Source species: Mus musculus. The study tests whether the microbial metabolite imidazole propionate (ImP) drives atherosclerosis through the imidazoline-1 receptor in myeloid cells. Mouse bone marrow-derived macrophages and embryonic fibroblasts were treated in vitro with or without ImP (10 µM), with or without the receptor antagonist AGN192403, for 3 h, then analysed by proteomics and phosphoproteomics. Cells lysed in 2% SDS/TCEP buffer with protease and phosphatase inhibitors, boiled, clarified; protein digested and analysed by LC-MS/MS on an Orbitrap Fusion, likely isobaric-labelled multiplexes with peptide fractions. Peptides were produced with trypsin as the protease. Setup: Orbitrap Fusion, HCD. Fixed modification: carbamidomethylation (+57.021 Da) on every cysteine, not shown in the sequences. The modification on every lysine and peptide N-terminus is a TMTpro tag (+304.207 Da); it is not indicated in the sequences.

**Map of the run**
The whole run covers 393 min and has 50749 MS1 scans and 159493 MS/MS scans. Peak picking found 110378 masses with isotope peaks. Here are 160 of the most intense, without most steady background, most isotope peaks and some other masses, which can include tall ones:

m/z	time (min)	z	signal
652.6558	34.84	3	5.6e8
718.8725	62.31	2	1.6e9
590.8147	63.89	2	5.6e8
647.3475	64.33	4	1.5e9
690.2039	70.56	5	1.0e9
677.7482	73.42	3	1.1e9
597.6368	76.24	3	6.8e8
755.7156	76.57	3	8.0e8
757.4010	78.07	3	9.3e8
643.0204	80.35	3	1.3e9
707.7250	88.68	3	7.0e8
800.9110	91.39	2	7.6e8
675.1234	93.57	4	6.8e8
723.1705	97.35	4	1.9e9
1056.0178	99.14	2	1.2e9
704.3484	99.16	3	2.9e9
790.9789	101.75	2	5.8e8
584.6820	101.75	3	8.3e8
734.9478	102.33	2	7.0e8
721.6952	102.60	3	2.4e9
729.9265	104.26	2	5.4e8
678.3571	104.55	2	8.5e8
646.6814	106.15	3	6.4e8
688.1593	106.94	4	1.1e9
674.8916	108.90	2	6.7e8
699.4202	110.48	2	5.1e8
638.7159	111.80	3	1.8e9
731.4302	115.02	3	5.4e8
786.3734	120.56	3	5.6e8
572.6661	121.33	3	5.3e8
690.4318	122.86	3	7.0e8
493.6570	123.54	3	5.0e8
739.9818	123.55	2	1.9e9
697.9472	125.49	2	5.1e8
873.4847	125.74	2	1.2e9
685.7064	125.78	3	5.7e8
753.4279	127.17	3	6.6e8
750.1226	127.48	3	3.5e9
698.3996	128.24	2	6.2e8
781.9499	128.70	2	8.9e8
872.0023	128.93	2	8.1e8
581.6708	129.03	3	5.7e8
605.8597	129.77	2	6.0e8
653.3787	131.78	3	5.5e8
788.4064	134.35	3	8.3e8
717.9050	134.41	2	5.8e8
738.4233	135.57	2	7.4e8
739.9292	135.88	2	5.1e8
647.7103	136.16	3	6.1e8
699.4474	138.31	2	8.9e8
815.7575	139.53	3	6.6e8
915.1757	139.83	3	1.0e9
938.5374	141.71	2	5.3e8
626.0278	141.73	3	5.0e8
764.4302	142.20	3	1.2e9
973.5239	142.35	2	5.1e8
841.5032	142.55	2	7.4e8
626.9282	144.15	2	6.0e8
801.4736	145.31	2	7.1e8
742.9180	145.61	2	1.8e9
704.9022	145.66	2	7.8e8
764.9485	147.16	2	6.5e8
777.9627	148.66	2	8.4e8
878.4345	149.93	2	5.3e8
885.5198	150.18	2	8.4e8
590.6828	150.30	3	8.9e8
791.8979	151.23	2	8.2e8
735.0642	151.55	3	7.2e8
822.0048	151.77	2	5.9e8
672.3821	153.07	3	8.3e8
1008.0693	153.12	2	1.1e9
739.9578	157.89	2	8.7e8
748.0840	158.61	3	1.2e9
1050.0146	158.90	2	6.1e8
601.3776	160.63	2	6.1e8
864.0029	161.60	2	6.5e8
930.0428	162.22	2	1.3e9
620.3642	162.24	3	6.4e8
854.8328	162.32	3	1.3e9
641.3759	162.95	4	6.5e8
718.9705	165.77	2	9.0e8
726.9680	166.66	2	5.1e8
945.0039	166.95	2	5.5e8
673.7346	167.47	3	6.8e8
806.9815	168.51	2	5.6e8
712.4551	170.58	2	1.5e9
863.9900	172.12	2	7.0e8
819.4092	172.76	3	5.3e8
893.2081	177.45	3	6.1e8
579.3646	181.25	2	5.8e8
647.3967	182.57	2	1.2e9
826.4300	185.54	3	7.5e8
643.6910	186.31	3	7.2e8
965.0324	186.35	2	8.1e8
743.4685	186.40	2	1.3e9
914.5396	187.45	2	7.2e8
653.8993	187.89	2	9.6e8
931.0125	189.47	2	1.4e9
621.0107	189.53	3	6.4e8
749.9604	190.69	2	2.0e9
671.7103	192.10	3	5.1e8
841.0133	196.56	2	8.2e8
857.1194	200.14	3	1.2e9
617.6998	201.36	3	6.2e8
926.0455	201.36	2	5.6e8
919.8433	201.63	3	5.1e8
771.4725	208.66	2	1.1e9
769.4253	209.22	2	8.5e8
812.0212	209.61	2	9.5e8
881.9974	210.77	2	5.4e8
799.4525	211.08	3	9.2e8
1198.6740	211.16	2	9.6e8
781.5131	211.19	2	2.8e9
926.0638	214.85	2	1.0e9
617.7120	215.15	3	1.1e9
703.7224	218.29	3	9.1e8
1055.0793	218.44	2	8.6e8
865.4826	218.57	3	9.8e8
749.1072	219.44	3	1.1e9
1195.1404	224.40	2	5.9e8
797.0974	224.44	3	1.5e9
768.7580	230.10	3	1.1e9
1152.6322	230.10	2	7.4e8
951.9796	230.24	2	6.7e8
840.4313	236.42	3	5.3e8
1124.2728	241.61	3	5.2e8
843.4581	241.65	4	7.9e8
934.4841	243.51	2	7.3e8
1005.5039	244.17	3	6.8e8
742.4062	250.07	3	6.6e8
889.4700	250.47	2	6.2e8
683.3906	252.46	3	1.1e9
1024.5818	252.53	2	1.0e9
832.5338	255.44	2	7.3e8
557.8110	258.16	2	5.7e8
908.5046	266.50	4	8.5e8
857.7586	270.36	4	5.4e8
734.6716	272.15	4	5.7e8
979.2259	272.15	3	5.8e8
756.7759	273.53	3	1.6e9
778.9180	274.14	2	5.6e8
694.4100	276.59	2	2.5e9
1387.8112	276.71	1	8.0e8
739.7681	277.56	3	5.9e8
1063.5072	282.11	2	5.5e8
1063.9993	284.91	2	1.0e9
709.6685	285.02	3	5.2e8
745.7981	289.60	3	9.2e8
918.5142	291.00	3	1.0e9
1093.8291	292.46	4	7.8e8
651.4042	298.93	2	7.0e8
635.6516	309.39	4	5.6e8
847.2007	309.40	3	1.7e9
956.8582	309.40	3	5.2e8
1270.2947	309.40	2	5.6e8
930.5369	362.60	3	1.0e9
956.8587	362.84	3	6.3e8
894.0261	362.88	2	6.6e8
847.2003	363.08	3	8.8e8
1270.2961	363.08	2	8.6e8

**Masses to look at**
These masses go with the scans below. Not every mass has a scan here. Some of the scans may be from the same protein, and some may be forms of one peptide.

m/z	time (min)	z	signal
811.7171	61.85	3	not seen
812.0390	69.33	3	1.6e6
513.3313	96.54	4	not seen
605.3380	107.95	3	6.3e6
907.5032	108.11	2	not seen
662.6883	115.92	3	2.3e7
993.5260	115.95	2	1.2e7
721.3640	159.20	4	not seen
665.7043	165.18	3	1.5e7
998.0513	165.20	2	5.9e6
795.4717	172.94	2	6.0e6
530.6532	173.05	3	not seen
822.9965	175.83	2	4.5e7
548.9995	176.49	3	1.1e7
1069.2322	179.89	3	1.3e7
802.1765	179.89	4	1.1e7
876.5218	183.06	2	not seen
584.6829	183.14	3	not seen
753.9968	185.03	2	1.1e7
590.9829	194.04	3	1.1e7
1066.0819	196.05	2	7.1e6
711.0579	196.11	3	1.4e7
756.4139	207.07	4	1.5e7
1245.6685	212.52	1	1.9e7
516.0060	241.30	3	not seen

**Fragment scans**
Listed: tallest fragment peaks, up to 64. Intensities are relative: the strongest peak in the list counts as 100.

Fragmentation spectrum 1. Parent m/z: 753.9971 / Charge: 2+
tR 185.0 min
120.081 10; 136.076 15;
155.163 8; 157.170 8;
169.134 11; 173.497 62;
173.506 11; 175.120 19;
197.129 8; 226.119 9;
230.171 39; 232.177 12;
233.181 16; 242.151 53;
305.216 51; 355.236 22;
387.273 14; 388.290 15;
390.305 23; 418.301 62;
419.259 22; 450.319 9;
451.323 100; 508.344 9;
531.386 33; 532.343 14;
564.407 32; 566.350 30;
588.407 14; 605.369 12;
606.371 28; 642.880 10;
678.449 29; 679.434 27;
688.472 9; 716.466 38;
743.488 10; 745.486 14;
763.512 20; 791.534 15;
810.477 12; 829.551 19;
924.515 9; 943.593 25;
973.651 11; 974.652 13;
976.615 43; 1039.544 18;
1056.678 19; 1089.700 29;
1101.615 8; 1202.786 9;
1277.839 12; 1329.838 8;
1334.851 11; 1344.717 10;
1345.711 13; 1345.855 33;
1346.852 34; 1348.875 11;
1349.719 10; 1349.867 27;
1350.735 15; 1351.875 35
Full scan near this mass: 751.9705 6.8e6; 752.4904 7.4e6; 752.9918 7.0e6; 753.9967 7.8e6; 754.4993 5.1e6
Peak identities: y1 +K = 451.323; y2 +L = 564.407; y3 +N = 678.449; y4 +L = 791.534; y6 +GQ = 976.615; y7 +I = 1089.700; b1 +L = 418.301; b2 +I = 531.386; b3 +G = 588.407; b4 +Q = 716.466; b5 +L = 829.551; b6 +N = 943.593; b7 +L = 1056.678; a1 = 390.305; a4 = 688.472; parent-NH3 2+ = 745.486; tag ion = 305.216
Putative peptide: LIGQLNLK
Posterior probability: 99%
Source protein: Ubiquitin carboxyl-terminal hydrolase 9X (Usp9x, P70398)

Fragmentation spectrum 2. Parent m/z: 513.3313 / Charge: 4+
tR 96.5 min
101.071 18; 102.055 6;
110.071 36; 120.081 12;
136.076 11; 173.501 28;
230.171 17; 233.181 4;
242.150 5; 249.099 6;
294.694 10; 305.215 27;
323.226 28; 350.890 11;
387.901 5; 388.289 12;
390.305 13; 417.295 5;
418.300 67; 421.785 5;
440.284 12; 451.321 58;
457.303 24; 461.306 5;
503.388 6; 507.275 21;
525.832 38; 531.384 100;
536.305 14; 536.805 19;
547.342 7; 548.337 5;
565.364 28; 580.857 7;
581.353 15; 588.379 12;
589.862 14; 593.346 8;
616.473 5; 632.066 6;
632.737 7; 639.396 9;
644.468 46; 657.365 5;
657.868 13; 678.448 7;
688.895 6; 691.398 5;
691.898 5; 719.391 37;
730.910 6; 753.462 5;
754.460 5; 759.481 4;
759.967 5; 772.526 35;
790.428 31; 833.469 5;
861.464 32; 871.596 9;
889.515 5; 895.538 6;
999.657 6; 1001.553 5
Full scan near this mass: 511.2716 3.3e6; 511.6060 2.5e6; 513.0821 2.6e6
Peak identities: none
Putative peptide: unknown

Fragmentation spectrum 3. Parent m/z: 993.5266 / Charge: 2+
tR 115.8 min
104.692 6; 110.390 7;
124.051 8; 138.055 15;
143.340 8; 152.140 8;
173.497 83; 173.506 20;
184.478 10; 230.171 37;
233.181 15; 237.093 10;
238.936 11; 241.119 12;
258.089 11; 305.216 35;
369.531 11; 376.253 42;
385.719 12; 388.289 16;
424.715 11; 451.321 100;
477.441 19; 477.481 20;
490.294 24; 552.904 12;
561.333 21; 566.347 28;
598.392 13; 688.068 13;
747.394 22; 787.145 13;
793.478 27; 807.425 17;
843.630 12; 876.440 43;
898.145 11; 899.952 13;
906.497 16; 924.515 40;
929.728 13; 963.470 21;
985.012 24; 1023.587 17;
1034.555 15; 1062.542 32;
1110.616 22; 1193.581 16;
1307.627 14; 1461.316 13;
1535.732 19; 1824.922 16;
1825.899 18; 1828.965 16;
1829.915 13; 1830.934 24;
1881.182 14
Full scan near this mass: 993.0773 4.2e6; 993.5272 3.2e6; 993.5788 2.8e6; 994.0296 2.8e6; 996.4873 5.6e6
Peak identities: y1 +K = 451.321; y2 +D = 566.347; y4 +NL = 793.478; y5 +M = 924.515; y6 +V = 1023.587; y7 +S = 1110.616; b1 +A = 376.253; b2 +N = 490.294; b3 +A = 561.333; b5 +GE = 747.394; b6 +E = 876.440; b7 +S = 963.470; b8 +V = 1062.542; b9 +M = 1193.581; b10 +N = 1307.627; b12 +LD = 1535.732; y5-H2O = 906.497; parent-NH3 2+ = 985.012; tag ion = 305.216
Putative peptide: ANAGEESVMNLDK
Posterior probability: 99%
Source protein: Succinate dehydrogenase [ubiquinone] flavoprotein subunit, mitochondrial (Sdha, Q8K2B3)

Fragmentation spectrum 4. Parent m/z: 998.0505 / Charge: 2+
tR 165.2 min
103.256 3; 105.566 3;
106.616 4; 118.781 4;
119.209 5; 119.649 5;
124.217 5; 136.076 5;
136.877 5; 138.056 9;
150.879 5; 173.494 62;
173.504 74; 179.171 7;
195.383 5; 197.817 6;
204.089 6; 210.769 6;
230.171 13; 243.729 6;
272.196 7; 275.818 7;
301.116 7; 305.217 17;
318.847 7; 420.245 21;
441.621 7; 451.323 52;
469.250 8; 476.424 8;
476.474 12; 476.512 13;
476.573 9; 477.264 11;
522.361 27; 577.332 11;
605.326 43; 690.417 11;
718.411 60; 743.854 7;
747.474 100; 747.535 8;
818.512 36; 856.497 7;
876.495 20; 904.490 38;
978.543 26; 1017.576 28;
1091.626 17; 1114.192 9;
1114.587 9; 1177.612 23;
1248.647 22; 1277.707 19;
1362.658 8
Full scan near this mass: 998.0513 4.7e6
Peak identities: y1 +K = 451.323; y2 +A = 522.361; y4 +PQ = 747.474; y5 +A = 818.512; y6 +C = 978.543; y7 +L = 1091.626; y8 +W = 1277.707; b1 +D = 420.245; b2 +G = 477.264; b3 +Q = 605.326; b4 +L = 718.411; b5 +W = 904.490; b6 +L = 1017.576; b7 +C = 1177.612; b8 +A = 1248.647; a3 = 577.332; a4 = 690.417; a5 = 876.495; tag ion = 305.217
Putative peptide: DGQLWLCAPQAK
Posterior probability: 99%
Source protein: Ubiquitin carboxyl-terminal hydrolase 9X (Usp9x, P70398)

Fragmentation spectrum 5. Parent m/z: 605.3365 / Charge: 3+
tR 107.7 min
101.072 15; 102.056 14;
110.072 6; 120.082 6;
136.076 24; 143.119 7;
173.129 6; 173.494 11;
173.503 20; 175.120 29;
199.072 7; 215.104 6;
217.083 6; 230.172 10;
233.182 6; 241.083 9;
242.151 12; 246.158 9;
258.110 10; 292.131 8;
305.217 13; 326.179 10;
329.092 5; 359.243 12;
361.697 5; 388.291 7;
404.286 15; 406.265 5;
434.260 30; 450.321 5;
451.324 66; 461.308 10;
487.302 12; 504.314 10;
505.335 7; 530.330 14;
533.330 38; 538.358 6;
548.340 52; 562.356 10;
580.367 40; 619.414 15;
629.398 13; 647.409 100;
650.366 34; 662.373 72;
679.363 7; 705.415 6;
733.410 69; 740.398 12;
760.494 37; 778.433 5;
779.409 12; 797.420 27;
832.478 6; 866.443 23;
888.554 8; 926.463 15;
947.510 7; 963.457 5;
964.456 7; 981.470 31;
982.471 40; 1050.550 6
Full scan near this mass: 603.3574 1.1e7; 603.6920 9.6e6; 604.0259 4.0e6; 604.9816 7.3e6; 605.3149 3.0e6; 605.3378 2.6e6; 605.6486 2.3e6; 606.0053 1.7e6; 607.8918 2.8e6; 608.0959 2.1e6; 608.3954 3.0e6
Peak identities: y1 +K = 451.324; y2 +E = 580.367; y3 +C = 740.398; y4 +G = 797.420; y5 +E = 926.463; b1 +V = 404.286; b2 +G = 461.308; b3 +S = 548.340; b4 +V = 647.409; b5 +L = 760.494; b6 +Q = 888.554; y2-H2O = 562.356; y3-H2O 2+ = 361.697; y4-H2O = 779.409; b3-H2O = 530.330; b4-H2O = 629.398; a4 = 619.414; immonium Q = 101.072; immonium E = 102.056; tag ion = 305.217
Putative peptide: VGSVLQEGCEK
Posterior probability: 99%
Source protein: Succinate dehydrogenase [ubiquinone] flavoprotein subunit, mitochondrial (Sdha, Q8K2B3)

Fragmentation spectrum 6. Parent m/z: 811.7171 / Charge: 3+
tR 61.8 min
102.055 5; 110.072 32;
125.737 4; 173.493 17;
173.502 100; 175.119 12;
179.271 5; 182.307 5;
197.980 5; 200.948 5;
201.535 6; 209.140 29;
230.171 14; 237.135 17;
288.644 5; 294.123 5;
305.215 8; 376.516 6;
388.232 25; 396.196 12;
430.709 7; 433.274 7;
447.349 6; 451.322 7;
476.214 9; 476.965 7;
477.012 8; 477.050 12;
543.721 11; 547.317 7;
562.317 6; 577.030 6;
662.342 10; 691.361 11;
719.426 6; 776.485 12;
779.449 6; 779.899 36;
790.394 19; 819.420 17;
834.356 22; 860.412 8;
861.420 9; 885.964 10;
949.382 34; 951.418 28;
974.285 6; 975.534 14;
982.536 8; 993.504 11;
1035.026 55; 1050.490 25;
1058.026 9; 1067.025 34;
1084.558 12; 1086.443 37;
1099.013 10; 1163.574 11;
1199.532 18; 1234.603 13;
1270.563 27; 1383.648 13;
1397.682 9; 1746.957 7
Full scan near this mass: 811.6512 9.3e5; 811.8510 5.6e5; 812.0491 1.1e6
Peak identities: y1 +R = 175.119; y3 +VN = 388.232; y7 = 834.356; y8 +D = 949.382; y9 +H = 1086.443; y9 2+ = 543.721; y10 +L = 1199.532; y11 +A = 1270.563; y12 +I = 1383.648; b2 +NQ = 547.317; b3 +D = 662.342; b5 +EC = 951.418; b6 +V = 1050.490; b7 +I = 1163.574; b8 +A = 1234.603; immonium E = 102.055; immonium H = 110.072; tag ion = 305.215
Putative peptide: NQDECVIALHDCNGDVNR
Posterior probability: 90%
Source protein: Ubiquitin-associated protein 2-like (Ubap2l, Q80X50)

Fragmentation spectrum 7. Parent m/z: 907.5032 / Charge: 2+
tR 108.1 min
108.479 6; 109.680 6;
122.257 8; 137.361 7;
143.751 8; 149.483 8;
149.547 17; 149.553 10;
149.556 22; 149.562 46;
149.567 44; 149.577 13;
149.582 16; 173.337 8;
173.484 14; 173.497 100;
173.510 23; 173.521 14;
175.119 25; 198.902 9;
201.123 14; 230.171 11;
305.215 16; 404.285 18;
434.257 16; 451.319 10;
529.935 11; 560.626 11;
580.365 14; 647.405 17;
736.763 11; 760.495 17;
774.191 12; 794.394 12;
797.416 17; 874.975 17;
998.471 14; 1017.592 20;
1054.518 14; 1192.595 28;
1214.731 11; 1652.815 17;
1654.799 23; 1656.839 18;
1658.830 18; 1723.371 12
Same neutral mass as scan 5, in a different charge state and at about the same time. The peaks in common include that scan's b1, b4, b5, y1, y2 and y4.
Peak identities: y1 +K = 451.319; y2 +E = 580.365; y4 +GC = 797.416; y6 +QE = 1054.518; b1 +V = 404.285; b4 +GSV = 647.405; b5 +L = 760.495; b7 +QE = 1017.592; tag ion = 305.215
Putative peptide: VGSVLQEGCEK
Posterior probability: 99%
Source protein: Succinate dehydrogenase [ubiquinone] flavoprotein subunit, mitochondrial (Sdha, Q8K2B3)

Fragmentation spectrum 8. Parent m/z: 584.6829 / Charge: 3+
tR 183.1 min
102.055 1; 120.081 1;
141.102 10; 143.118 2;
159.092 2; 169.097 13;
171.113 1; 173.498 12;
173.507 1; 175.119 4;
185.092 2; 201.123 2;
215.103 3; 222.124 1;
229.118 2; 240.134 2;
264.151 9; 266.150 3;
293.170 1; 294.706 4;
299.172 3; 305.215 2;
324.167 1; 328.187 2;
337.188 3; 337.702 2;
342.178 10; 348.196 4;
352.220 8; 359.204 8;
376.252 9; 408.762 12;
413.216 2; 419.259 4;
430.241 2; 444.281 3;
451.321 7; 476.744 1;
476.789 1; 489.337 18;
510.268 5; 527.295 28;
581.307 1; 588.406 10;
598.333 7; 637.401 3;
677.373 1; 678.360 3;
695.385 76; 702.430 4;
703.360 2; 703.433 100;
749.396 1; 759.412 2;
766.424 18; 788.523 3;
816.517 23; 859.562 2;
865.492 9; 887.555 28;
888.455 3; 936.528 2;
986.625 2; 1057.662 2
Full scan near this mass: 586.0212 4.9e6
Peak identities: y1 +R = 175.119; y3 +PS = 359.204; y4 +A = 430.241; y5 +P = 527.295; y5 2+ = 264.151; y6 +A = 598.333; y7 +P = 695.385; y7 2+ = 348.196; y8 +A = 766.424; y9 +V = 865.492; y10 +A = 936.528; b1 +A = 376.252; b2 +L = 489.337; b3 +V = 588.406; b4 +D = 703.433; b5 +L = 816.517; b6 +A = 887.555; b7 +V = 986.625; b8 +A = 1057.662; y3-NH3 = 342.178; y4-NH3 = 413.216; y5-NH3 = 510.268; y6-NH3 = 581.307; y7-H2O = 677.373; y7-NH3 = 678.360; y8-NH3 = 749.396; a5 = 788.523; a6 = 859.562; int(AP-CO) = 141.102; int(AV-CO) = 143.118; int(AP) = 169.097; int(AV) = 171.113; int(PS) = 185.092; int(DL-CO) = 201.123; int(VD) = 215.103; int(DL) = 229.118; int(APA) = 240.134; int(PAP) = 266.150; int(LVD) = 328.187; int(APAP) = 337.188; tag ion = 305.215
Putative peptide: ALVDLAVAPAPAPSR
Posterior probability: 99%
Source protein: Protein HGH1 homolog (Hgh1, Q8C3I8)

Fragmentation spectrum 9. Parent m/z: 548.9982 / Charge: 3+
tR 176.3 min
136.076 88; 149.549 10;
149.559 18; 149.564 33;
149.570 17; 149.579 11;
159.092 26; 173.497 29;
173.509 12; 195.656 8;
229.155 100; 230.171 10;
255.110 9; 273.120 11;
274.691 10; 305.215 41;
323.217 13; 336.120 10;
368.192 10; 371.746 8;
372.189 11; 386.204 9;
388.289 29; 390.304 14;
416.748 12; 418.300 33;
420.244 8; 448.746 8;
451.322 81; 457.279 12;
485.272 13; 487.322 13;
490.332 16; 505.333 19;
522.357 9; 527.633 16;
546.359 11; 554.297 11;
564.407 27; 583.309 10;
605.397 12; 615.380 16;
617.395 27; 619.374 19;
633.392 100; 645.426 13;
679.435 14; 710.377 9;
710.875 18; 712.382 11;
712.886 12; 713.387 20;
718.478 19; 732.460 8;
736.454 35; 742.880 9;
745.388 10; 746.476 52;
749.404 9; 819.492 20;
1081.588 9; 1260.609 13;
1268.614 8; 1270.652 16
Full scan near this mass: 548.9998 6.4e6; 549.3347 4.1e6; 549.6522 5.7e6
Peak identities: y1 +K = 451.322; y2 +L = 564.407; y3 +D = 679.435; y4 +G = 736.454; b1 +I = 418.300; b2 +S = 505.333; b3 +Q = 633.392; b4 +L = 746.476; b7 +YGD = 1081.588; b2-H2O = 487.322; b3-H2O = 615.380; a1 = 390.304; a3 = 605.397; a4 = 718.478; int(YGD) = 336.120; immonium Y = 136.076; tag ion = 305.215
Putative peptide: ISQLYGDLK
Posterior probability: 99%
Source protein: Succinate dehydrogenase [ubiquinone] flavoprotein subunit, mitochondrial (Sdha, Q8K2B3)

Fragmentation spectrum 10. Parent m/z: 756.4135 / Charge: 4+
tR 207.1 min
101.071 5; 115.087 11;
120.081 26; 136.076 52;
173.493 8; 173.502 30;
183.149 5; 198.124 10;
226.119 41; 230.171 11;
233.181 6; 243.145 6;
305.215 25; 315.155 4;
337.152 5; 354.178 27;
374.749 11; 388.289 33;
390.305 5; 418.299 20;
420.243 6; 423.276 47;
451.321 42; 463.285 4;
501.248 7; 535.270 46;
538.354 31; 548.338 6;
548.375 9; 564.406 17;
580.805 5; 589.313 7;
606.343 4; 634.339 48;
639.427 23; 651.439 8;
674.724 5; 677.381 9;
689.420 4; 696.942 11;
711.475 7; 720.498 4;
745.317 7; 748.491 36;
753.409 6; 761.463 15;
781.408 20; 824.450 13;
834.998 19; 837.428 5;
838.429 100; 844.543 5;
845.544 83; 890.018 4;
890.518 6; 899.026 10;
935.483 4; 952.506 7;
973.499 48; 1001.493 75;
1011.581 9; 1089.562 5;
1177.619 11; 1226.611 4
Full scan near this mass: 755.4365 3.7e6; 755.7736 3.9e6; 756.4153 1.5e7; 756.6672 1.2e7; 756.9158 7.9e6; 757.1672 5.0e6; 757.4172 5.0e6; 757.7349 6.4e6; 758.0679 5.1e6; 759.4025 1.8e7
Peak identities: y1 +K = 451.321; y2 +S = 538.354; y3 +L = 651.439; y4 +P = 748.491; y4 2+ = 374.749; y5 +P = 845.544; y5 2+ = 423.276; y6 2+ +K = 639.427; y7 2+ +D = 696.942; y8 2+ +E = 761.463; y9 2+ +F = 834.998; y10 2+ +Q = 899.026; y12 2+ +PQ = 1011.581; y12 3+ = 674.724; b1 +D = 420.243; b2 +D = 535.270; b3 +V = 634.339; b4 +F = 781.408; b5 +G = 838.429; b6 +Y = 1001.493; b8 +PQ = 1226.611; b13 2+ = 1089.562; y10-H2O 2+ = 890.018; y10-NH3 2+ = 890.518; a3 = 606.343; a4 = 753.409; a6 = 973.499; int(PQ-CO) = 198.124; int(PQ) = 226.119; int(PQQ) = 354.178; int(PQQF) = 501.248; int(DK) = 548.338; int(EDK) = 677.381; int(PQQFED) = 745.317; int(FEDK) = 824.450; immonium Q = 101.071; immonium F = 120.081; immonium Y = 136.076; tag ion = 305.215
Putative peptide: DDVFGYPQQFEDKPPLSK
Posterior probability: 99%
Source protein: Ubiquitin carboxyl-terminal hydrolase 9X (Usp9x, P70398)

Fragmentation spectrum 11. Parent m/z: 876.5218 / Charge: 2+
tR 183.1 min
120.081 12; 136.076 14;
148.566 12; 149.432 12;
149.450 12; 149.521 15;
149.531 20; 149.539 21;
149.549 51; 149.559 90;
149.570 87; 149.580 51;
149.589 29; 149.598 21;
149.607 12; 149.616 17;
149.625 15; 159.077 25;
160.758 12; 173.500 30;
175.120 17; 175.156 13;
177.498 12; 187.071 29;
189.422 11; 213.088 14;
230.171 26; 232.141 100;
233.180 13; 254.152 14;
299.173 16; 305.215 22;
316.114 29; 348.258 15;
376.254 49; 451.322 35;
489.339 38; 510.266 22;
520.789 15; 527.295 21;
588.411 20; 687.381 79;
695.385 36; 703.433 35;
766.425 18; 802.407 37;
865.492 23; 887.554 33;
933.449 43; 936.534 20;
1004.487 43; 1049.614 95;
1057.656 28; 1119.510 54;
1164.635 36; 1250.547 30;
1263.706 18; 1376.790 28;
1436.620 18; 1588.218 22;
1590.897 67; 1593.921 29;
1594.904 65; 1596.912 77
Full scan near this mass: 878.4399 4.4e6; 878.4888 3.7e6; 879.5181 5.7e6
Same neutral mass as scan 8, at another charge and at about the same time. Shared peaks include that scan's b6, b8, y1, y5, y7, y8, y9 and y10.
Peak identities: y1 +R = 175.120; y5 = 527.295; y7 +PA = 695.385; y8 +A = 766.425; y9 +V = 865.492; y10 +A = 936.534; y11 +L = 1049.614; y12 +D = 1164.635; y13 +V = 1263.706; y14 +L = 1376.790; b1 +A = 376.254; b2 +L = 489.339; b3 +V = 588.411; b4 +D = 703.433; b6 +LA = 887.554; b8 +VA = 1057.656; y5-NH3 = 510.266; a1 = 348.258; tag ion = 305.215
Putative peptide: ALVDLAVAPAPAPSR
Posterior probability: 99%
Source protein: Protein HGH1 homolog (Hgh1, Q8C3I8)

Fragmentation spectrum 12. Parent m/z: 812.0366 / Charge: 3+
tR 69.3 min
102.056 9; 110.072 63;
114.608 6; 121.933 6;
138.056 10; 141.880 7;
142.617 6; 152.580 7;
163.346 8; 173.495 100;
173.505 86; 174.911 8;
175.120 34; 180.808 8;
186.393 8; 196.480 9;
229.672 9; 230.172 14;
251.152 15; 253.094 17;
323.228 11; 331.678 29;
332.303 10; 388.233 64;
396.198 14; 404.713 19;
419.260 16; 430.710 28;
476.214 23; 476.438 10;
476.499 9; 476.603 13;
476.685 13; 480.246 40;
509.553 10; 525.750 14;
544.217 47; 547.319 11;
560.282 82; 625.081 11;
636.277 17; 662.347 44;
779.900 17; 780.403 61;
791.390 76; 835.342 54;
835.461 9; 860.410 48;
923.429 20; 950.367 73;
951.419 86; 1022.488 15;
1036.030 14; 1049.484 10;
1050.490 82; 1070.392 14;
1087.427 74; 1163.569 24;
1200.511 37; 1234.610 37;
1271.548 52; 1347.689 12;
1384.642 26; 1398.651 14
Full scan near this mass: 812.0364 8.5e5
Compared with scan 6, this peptide measures about 0.96 Da heavier. Recurring here: scan 6's b2, b3, b5, b6, b7, b8, y1 and y3. Shifted by that mass: that scan's y10 to 1200.511, y11 to 1271.548.
Peak identities: y1 +R = 175.120; y3 +VN = 388.233; y5 +GD = 560.282; y7 +CN[Deamidated] = 835.342; y8 +D = 950.367; y9 +H = 1087.427; y9 2+ = 544.217; y10 +L = 1200.511; y11 +A = 1271.548; y11 2+ = 636.277; y12 +I = 1384.642; b1 +N = 419.260; b2 +Q = 547.319; b3 +D = 662.347; b4 +E = 791.390; b5 +C = 951.419; b6 +V = 1050.490; b7 +I = 1163.569; b8 +A = 1234.610; b9 +L = 1347.689; y9-NH3 = 1070.392; a5 = 923.429; a6 = 1022.488; int(LH) = 251.152; int(HD) = 253.094; immonium E = 102.056; immonium H = 110.072
Putative peptide: NQDECVIALHDCN[Deamidated]GDVNR
Posterior probability: 99%
Source protein: Ubiquitin-associated protein 2-like (Ubap2l, Q80X50)

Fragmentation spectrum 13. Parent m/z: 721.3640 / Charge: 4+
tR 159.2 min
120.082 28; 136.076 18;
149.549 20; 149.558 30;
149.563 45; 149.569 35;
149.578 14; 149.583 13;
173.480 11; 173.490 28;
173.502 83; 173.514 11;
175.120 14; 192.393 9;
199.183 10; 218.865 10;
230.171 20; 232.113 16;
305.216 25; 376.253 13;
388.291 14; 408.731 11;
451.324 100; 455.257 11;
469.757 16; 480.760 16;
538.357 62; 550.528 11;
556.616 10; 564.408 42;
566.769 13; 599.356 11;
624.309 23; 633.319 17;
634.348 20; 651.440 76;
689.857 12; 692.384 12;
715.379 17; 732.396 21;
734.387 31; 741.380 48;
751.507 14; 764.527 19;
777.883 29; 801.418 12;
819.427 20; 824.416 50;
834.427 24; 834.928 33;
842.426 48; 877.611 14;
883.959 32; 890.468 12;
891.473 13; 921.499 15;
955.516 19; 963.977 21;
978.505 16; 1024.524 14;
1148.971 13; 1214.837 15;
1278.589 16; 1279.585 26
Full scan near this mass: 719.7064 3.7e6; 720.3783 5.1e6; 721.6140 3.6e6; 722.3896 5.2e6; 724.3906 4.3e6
Peak identities: y1 +R = 175.120; y5 = 633.319; y8 2+ +KDS = 634.348; y11 2+ +DGD = 777.883; y12 2+ +L = 834.427; y12 3+ = 556.616; y13 2+ +V = 883.959; y14 2+ +C = 963.977; b1 +A = 376.253; b4 +SYD = 741.380; b5 +T = 842.426; b6 +L = 955.516; b5-H2O = 824.416; immonium Y = 136.076; tag ion = 305.216; y12 2+ iso1 = 834.928
Putative peptide: ASYDTLCVLDGDKDSINCAR isolated at M+1
Posterior probability: 99%
Source protein: Ubiquitin carboxyl-terminal hydrolase 9X (Usp9x, P70398)

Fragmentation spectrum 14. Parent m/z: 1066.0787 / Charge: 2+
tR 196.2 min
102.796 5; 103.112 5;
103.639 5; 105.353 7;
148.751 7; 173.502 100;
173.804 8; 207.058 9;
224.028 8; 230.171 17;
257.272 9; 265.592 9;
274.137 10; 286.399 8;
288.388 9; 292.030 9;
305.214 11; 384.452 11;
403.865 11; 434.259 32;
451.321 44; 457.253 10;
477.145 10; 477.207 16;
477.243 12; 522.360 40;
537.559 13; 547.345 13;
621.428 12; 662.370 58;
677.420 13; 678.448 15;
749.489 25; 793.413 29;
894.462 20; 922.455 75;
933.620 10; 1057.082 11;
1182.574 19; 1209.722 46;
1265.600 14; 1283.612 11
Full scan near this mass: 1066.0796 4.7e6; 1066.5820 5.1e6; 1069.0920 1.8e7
Peak identities: y1 +K = 451.321; y2 +A = 522.360; y3 +V = 621.428; y4 +G = 678.448; y5 +A = 749.489; y9 = 1209.722; b1 +E = 434.259; b2 +L = 547.345; b3 +D = 662.370; b4 +M = 793.413; b5 +E = 922.455; b7 +PY = 1182.574; b8 +T = 1283.612; b8-H2O = 1265.600; a5 = 894.462; parent-H2O 2+ = 1057.082; tag ion = 305.214
Putative peptide: ELDMEPYTVAGVAK
Posterior probability: 99%
Source protein: Ubiquitin carboxyl-terminal hydrolase 9X (Usp9x, P70398)

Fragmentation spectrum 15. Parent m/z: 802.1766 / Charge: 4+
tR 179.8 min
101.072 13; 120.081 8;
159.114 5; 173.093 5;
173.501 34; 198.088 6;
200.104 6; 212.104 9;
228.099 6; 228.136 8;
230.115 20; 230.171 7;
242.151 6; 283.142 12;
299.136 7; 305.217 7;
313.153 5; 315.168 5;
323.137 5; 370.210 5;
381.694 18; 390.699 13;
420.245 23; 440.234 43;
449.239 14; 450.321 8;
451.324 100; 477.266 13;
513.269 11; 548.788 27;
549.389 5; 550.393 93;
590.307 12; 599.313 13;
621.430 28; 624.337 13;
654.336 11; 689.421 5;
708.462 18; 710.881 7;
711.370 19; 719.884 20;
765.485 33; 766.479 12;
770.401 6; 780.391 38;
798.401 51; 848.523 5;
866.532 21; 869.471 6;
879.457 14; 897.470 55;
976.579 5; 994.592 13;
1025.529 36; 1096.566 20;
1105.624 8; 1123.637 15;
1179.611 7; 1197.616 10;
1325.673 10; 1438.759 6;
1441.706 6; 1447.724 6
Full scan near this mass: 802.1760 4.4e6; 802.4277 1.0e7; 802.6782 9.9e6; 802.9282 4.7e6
Peak identities: y1 +K = 451.324; y2 +V = 550.393; y3 +A = 621.430; y4 +S = 708.462; y5 +G = 765.485; y6 +T = 866.532; y8 +GA = 994.592; y9 +E = 1123.637; b1 +N[Deamidated] = 420.245; b2 +G = 477.266; b3 +F = 624.337; b4 +S = 711.370; b5 +S = 798.401; b6 +V = 897.470; b7 +Q = 1025.529; b8 +A = 1096.566; b9 +T = 1197.616; b10 +Q = 1325.673; b11 +L = 1438.759; y6-H2O = 848.523; y8-H2O = 976.579; y9-H2O = 1105.624; b5-H2O = 780.391; b6-H2O = 879.457; b9-H2O = 1179.611; a5 = 770.401; a6 = 869.471; int(AT) = 173.093; int(QA) = 200.104; int(TQ-H2O) = 212.104; int(VQ) = 228.136; int(TQ) = 230.115; int(QL) = 242.151; int(SVQ) = 315.168; int(QLQ) = 370.210; immonium Q = 101.072; immonium F = 120.081; tag ion = 305.217
Putative peptide: N[Deamidated]GFSSVQATQLQTTQSVEGATGSAVK
Posterior probability: 99%
Source protein: Ubiquitin-associated protein 2-like (Ubap2l, Q80X50)

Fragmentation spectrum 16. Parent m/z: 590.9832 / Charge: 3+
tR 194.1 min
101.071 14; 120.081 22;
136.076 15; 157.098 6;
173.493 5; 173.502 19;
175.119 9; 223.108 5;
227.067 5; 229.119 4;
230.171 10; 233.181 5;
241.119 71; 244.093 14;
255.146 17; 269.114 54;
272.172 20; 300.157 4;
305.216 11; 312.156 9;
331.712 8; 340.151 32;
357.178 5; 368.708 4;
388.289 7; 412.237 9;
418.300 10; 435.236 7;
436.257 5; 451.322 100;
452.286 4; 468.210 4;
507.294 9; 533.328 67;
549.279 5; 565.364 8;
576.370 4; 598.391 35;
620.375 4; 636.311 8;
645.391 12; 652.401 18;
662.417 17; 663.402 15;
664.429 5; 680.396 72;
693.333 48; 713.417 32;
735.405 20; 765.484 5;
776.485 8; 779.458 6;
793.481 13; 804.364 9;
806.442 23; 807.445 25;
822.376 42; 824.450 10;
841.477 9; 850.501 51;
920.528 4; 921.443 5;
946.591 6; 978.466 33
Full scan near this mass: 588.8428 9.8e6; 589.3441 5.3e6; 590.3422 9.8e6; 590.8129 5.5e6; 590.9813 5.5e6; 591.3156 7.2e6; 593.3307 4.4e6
Peak identities: y1 +R = 175.119; y2 +P = 272.172; y3 +Y = 435.236; y4 +N = 549.279; y5 +S = 636.311; y6 +G = 693.333; y7 +E = 822.376; y8 +V = 921.443; y9 +G = 978.466; b1 +L = 418.300; b2 +D = 533.328; b3 +F = 680.396; b4 +I = 793.481; b5 +G = 850.501; y2-NH3 = 255.146; y7-H2O = 804.364; a3 = 652.401; a4 = 765.484; int(GV) = 157.098; int(VE) = 229.119; immonium F = 120.081; immonium Y = 136.076; tag ion = 305.216
Putative peptide: LDFIGVEGSNYPR
Posterior probability: 99%
Source protein: Ubiquitin-associated protein 2-like (Ubap2l, Q80X50)

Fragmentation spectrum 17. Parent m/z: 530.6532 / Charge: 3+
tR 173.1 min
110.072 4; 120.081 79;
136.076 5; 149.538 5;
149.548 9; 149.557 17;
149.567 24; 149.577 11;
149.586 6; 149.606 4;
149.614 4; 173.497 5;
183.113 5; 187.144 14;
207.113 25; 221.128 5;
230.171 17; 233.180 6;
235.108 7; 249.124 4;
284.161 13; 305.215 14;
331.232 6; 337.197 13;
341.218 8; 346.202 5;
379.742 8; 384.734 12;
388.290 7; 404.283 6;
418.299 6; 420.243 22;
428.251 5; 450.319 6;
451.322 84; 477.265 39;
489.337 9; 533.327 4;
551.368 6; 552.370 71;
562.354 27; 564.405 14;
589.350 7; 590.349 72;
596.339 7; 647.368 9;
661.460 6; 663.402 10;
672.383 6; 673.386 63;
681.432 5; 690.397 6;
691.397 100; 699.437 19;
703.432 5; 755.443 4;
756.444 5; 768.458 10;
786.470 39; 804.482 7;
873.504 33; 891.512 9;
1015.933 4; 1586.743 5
Peak identities: y1 +K = 451.322; y2 +T = 552.370; y3 +F = 699.437; y4 +S = 786.470; b1 +D = 420.243; b2 +G = 477.265; b3 +L = 590.349; b4 +T = 691.397; b5 +I = 804.482; b6 +S = 891.512; y3-H2O = 681.432; y3-H2O 2+ = 341.218; y4-H2O = 768.458; y4-H2O 2+ = 384.734; b4-H2O = 673.386; b6-H2O = 873.504; a3 = 562.354; a4 = 663.402; int(SF-CO) = 207.113; int(FT-CO) = 221.128; int(SF) = 235.108; int(FT) = 249.124; immonium F = 120.081; tag ion = 305.215
Putative peptide: DGLTISFTK
Posterior probability: 99%
Source protein: Ubiquitin carboxyl-terminal hydrolase 9X (Usp9x, P70398)

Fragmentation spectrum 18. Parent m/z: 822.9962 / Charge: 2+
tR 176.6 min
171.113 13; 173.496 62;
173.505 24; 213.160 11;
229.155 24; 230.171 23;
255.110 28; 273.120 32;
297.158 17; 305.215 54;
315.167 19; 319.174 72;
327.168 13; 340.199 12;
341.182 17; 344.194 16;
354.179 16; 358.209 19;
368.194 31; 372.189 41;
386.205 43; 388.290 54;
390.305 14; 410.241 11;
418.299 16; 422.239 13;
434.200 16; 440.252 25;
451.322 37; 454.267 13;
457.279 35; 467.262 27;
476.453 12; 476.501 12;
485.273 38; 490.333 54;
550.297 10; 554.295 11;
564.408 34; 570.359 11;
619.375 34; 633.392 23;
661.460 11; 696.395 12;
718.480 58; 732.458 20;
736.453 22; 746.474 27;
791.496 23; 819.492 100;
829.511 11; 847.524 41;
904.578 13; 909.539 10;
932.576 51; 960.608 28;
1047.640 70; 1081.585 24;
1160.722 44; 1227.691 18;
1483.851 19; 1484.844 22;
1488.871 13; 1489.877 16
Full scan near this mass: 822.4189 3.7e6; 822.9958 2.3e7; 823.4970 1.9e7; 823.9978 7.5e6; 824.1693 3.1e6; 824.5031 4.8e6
The same neutral mass as scan 9, in a different charge state and at about the same time. Shared peaks include scan 9's b1, b3, b4, b7, y1, y2 and y4.
Peak identities: y1 +K = 451.322; y2 +L = 564.408; y4 +GD = 736.453; y8 = 1227.691; b1 +I = 418.299; b3 +SQ = 633.392; b4 +L = 746.474; b5 +Y = 909.539; b7 +GD = 1081.585; a1 = 390.305; a4 = 718.480; tag ion = 305.215
Putative peptide: ISQLYGDLK
Posterior probability: 90%
Source protein: Succinate dehydrogenase [ubiquinone] flavoprotein subunit, mitochondrial (Sdha, Q8K2B3)

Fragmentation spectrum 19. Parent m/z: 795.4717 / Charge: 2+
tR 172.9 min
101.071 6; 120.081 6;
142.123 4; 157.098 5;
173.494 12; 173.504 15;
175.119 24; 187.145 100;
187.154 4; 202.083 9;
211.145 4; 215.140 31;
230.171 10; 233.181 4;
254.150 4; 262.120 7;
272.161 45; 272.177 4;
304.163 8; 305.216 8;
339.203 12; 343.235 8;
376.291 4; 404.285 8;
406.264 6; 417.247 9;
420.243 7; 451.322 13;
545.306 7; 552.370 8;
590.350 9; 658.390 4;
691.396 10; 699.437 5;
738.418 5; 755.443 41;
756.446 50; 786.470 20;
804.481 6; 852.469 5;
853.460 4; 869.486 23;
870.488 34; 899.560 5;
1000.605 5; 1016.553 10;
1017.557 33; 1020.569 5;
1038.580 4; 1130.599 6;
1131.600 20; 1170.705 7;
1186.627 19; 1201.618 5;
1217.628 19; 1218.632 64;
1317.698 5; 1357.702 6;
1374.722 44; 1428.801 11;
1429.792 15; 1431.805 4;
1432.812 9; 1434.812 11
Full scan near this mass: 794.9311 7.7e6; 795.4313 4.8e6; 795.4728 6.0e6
Same neutral mass as scan 17, at another charge and at about the same time. Recurring here: that scan's b1, b3, b4, b5, y1, y2, y3 and y4.
Peak identities: y1 +K = 451.322; y2 +T = 552.370; y3 +F = 699.437; y4 +S = 786.470; y5 +I = 899.560; y6 +T = 1000.605; y8 +GL = 1170.705; b1 +D = 420.243; b3 +GL = 590.350; b4 +T = 691.396; b5 +I = 804.481; b7 +SF = 1038.580; b7-H2O = 1020.569; immonium F = 120.081; tag ion = 305.216
Putative peptide: DGLTISFTK
Posterior probability: 90%
Source protein: Ubiquitin carboxyl-terminal hydrolase 9X (Usp9x, P70398)

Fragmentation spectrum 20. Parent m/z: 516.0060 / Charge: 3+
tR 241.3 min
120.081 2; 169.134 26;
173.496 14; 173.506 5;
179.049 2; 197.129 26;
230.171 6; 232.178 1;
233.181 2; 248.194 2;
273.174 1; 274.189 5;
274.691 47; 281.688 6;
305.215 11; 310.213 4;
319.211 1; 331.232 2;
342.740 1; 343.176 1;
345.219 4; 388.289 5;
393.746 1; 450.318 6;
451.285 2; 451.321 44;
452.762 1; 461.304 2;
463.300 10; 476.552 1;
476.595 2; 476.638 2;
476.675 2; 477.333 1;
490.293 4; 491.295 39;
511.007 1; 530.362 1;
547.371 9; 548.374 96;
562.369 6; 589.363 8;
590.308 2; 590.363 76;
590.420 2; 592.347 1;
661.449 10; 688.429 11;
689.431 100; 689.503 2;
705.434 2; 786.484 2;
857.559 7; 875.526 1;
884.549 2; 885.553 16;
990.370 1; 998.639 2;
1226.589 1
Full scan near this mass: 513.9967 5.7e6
Peak identities: y1 +K = 451.321; y2 +P = 548.374; y2 2+ = 274.691; y3 2+ +L = 331.232; b1 +W = 491.295; b2 +V = 590.363; b3 +V = 689.431; b4 +P = 786.484; b5 +V = 885.553; b6 +L = 998.639; y2-H2O = 530.362; a1 = 463.300; a2 = 562.369; a5 = 857.559; int(VP-CO) = 169.134; int(VP) = 197.129; int(PVL) = 310.213; tag ion = 305.215
Putative peptide: WVVPVLPK
Posterior probability: 99%
Source protein: Ubiquitin carboxyl-terminal hydrolase 9X (Usp9x, P70398) (or a close relative)

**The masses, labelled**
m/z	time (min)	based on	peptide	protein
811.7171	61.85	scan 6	NQDECVIALHDCNGDVNR	Ubap2l
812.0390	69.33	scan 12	NQDECVIALHDCN[Deamidated]GDVNR	Ubap2l
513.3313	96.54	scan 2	unknown	-
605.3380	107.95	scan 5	VGSVLQEGCEK	Sdha
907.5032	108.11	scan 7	VGSVLQEGCEK	Sdha
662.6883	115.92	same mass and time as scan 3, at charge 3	ANAGEESVMNLDK	Sdha
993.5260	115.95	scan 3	ANAGEESVMNLDK	Sdha
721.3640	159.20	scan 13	ASYDTLCVLDGDKDSINCAR isolated at M+1	Usp9x
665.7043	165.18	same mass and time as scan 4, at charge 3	DGQLWLCAPQAK	Usp9x
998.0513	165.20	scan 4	DGQLWLCAPQAK	Usp9x
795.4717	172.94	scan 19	DGLTISFTK	Usp9x
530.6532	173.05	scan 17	DGLTISFTK	Usp9x
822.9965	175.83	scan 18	ISQLYGDLK	Sdha
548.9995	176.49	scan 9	ISQLYGDLK	Sdha
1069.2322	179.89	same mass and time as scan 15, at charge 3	N[Deamidated]GFSSVQATQLQTTQSVEGATGSAVK	Ubap2l
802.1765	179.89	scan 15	N[Deamidated]GFSSVQATQLQTTQSVEGATGSAVK	Ubap2l
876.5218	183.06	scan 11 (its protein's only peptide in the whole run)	ALVDLAVAPAPAPSR	Hgh1 (rests on one peptide)
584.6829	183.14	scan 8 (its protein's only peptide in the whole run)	ALVDLAVAPAPAPSR	Hgh1 (rests on one peptide)
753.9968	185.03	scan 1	LIGQLNLK	Usp9x
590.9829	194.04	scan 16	LDFIGVEGSNYPR	Ubap2l
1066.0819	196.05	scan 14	ELDMEPYTVAGVAK	Usp9x
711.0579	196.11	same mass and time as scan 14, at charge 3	ELDMEPYTVAGVAK	Usp9x
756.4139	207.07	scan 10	DDVFGYPQQFEDKPPLSK	Usp9x
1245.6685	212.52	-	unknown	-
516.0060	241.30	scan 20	WVVPVLPK	Usp9x (or a close relative)

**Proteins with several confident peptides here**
- Scans 1, 4, 10, 13, 14, 17, 19 and 20: 7 peptides of Ubiquitin carboxyl-terminal hydrolase 9X (Usp9x, P70398). These scans cover residues 84-91, 122-130, 667-678, 825-844, 949-956, 1615-1632 and 1821-1834 of its 2559 residues. 1 of the peptides could also come from a close relative.
- Scans 3, 5, 7, 9 and 18: 3 peptides of Succinate dehydrogenase [ubiquinone] flavoprotein subunit, mitochondrial (Sdha, Q8K2B3). These scans cover residues 486-498 and 528-547 of its 664 residues.
- Scans 6, 12, 15 and 16: 3 peptides of Ubiquitin-associated protein 2-like (Ubap2l, Q80X50). These scans cover residues 64-81, 236-248 and 639-664 of its 1107 residues.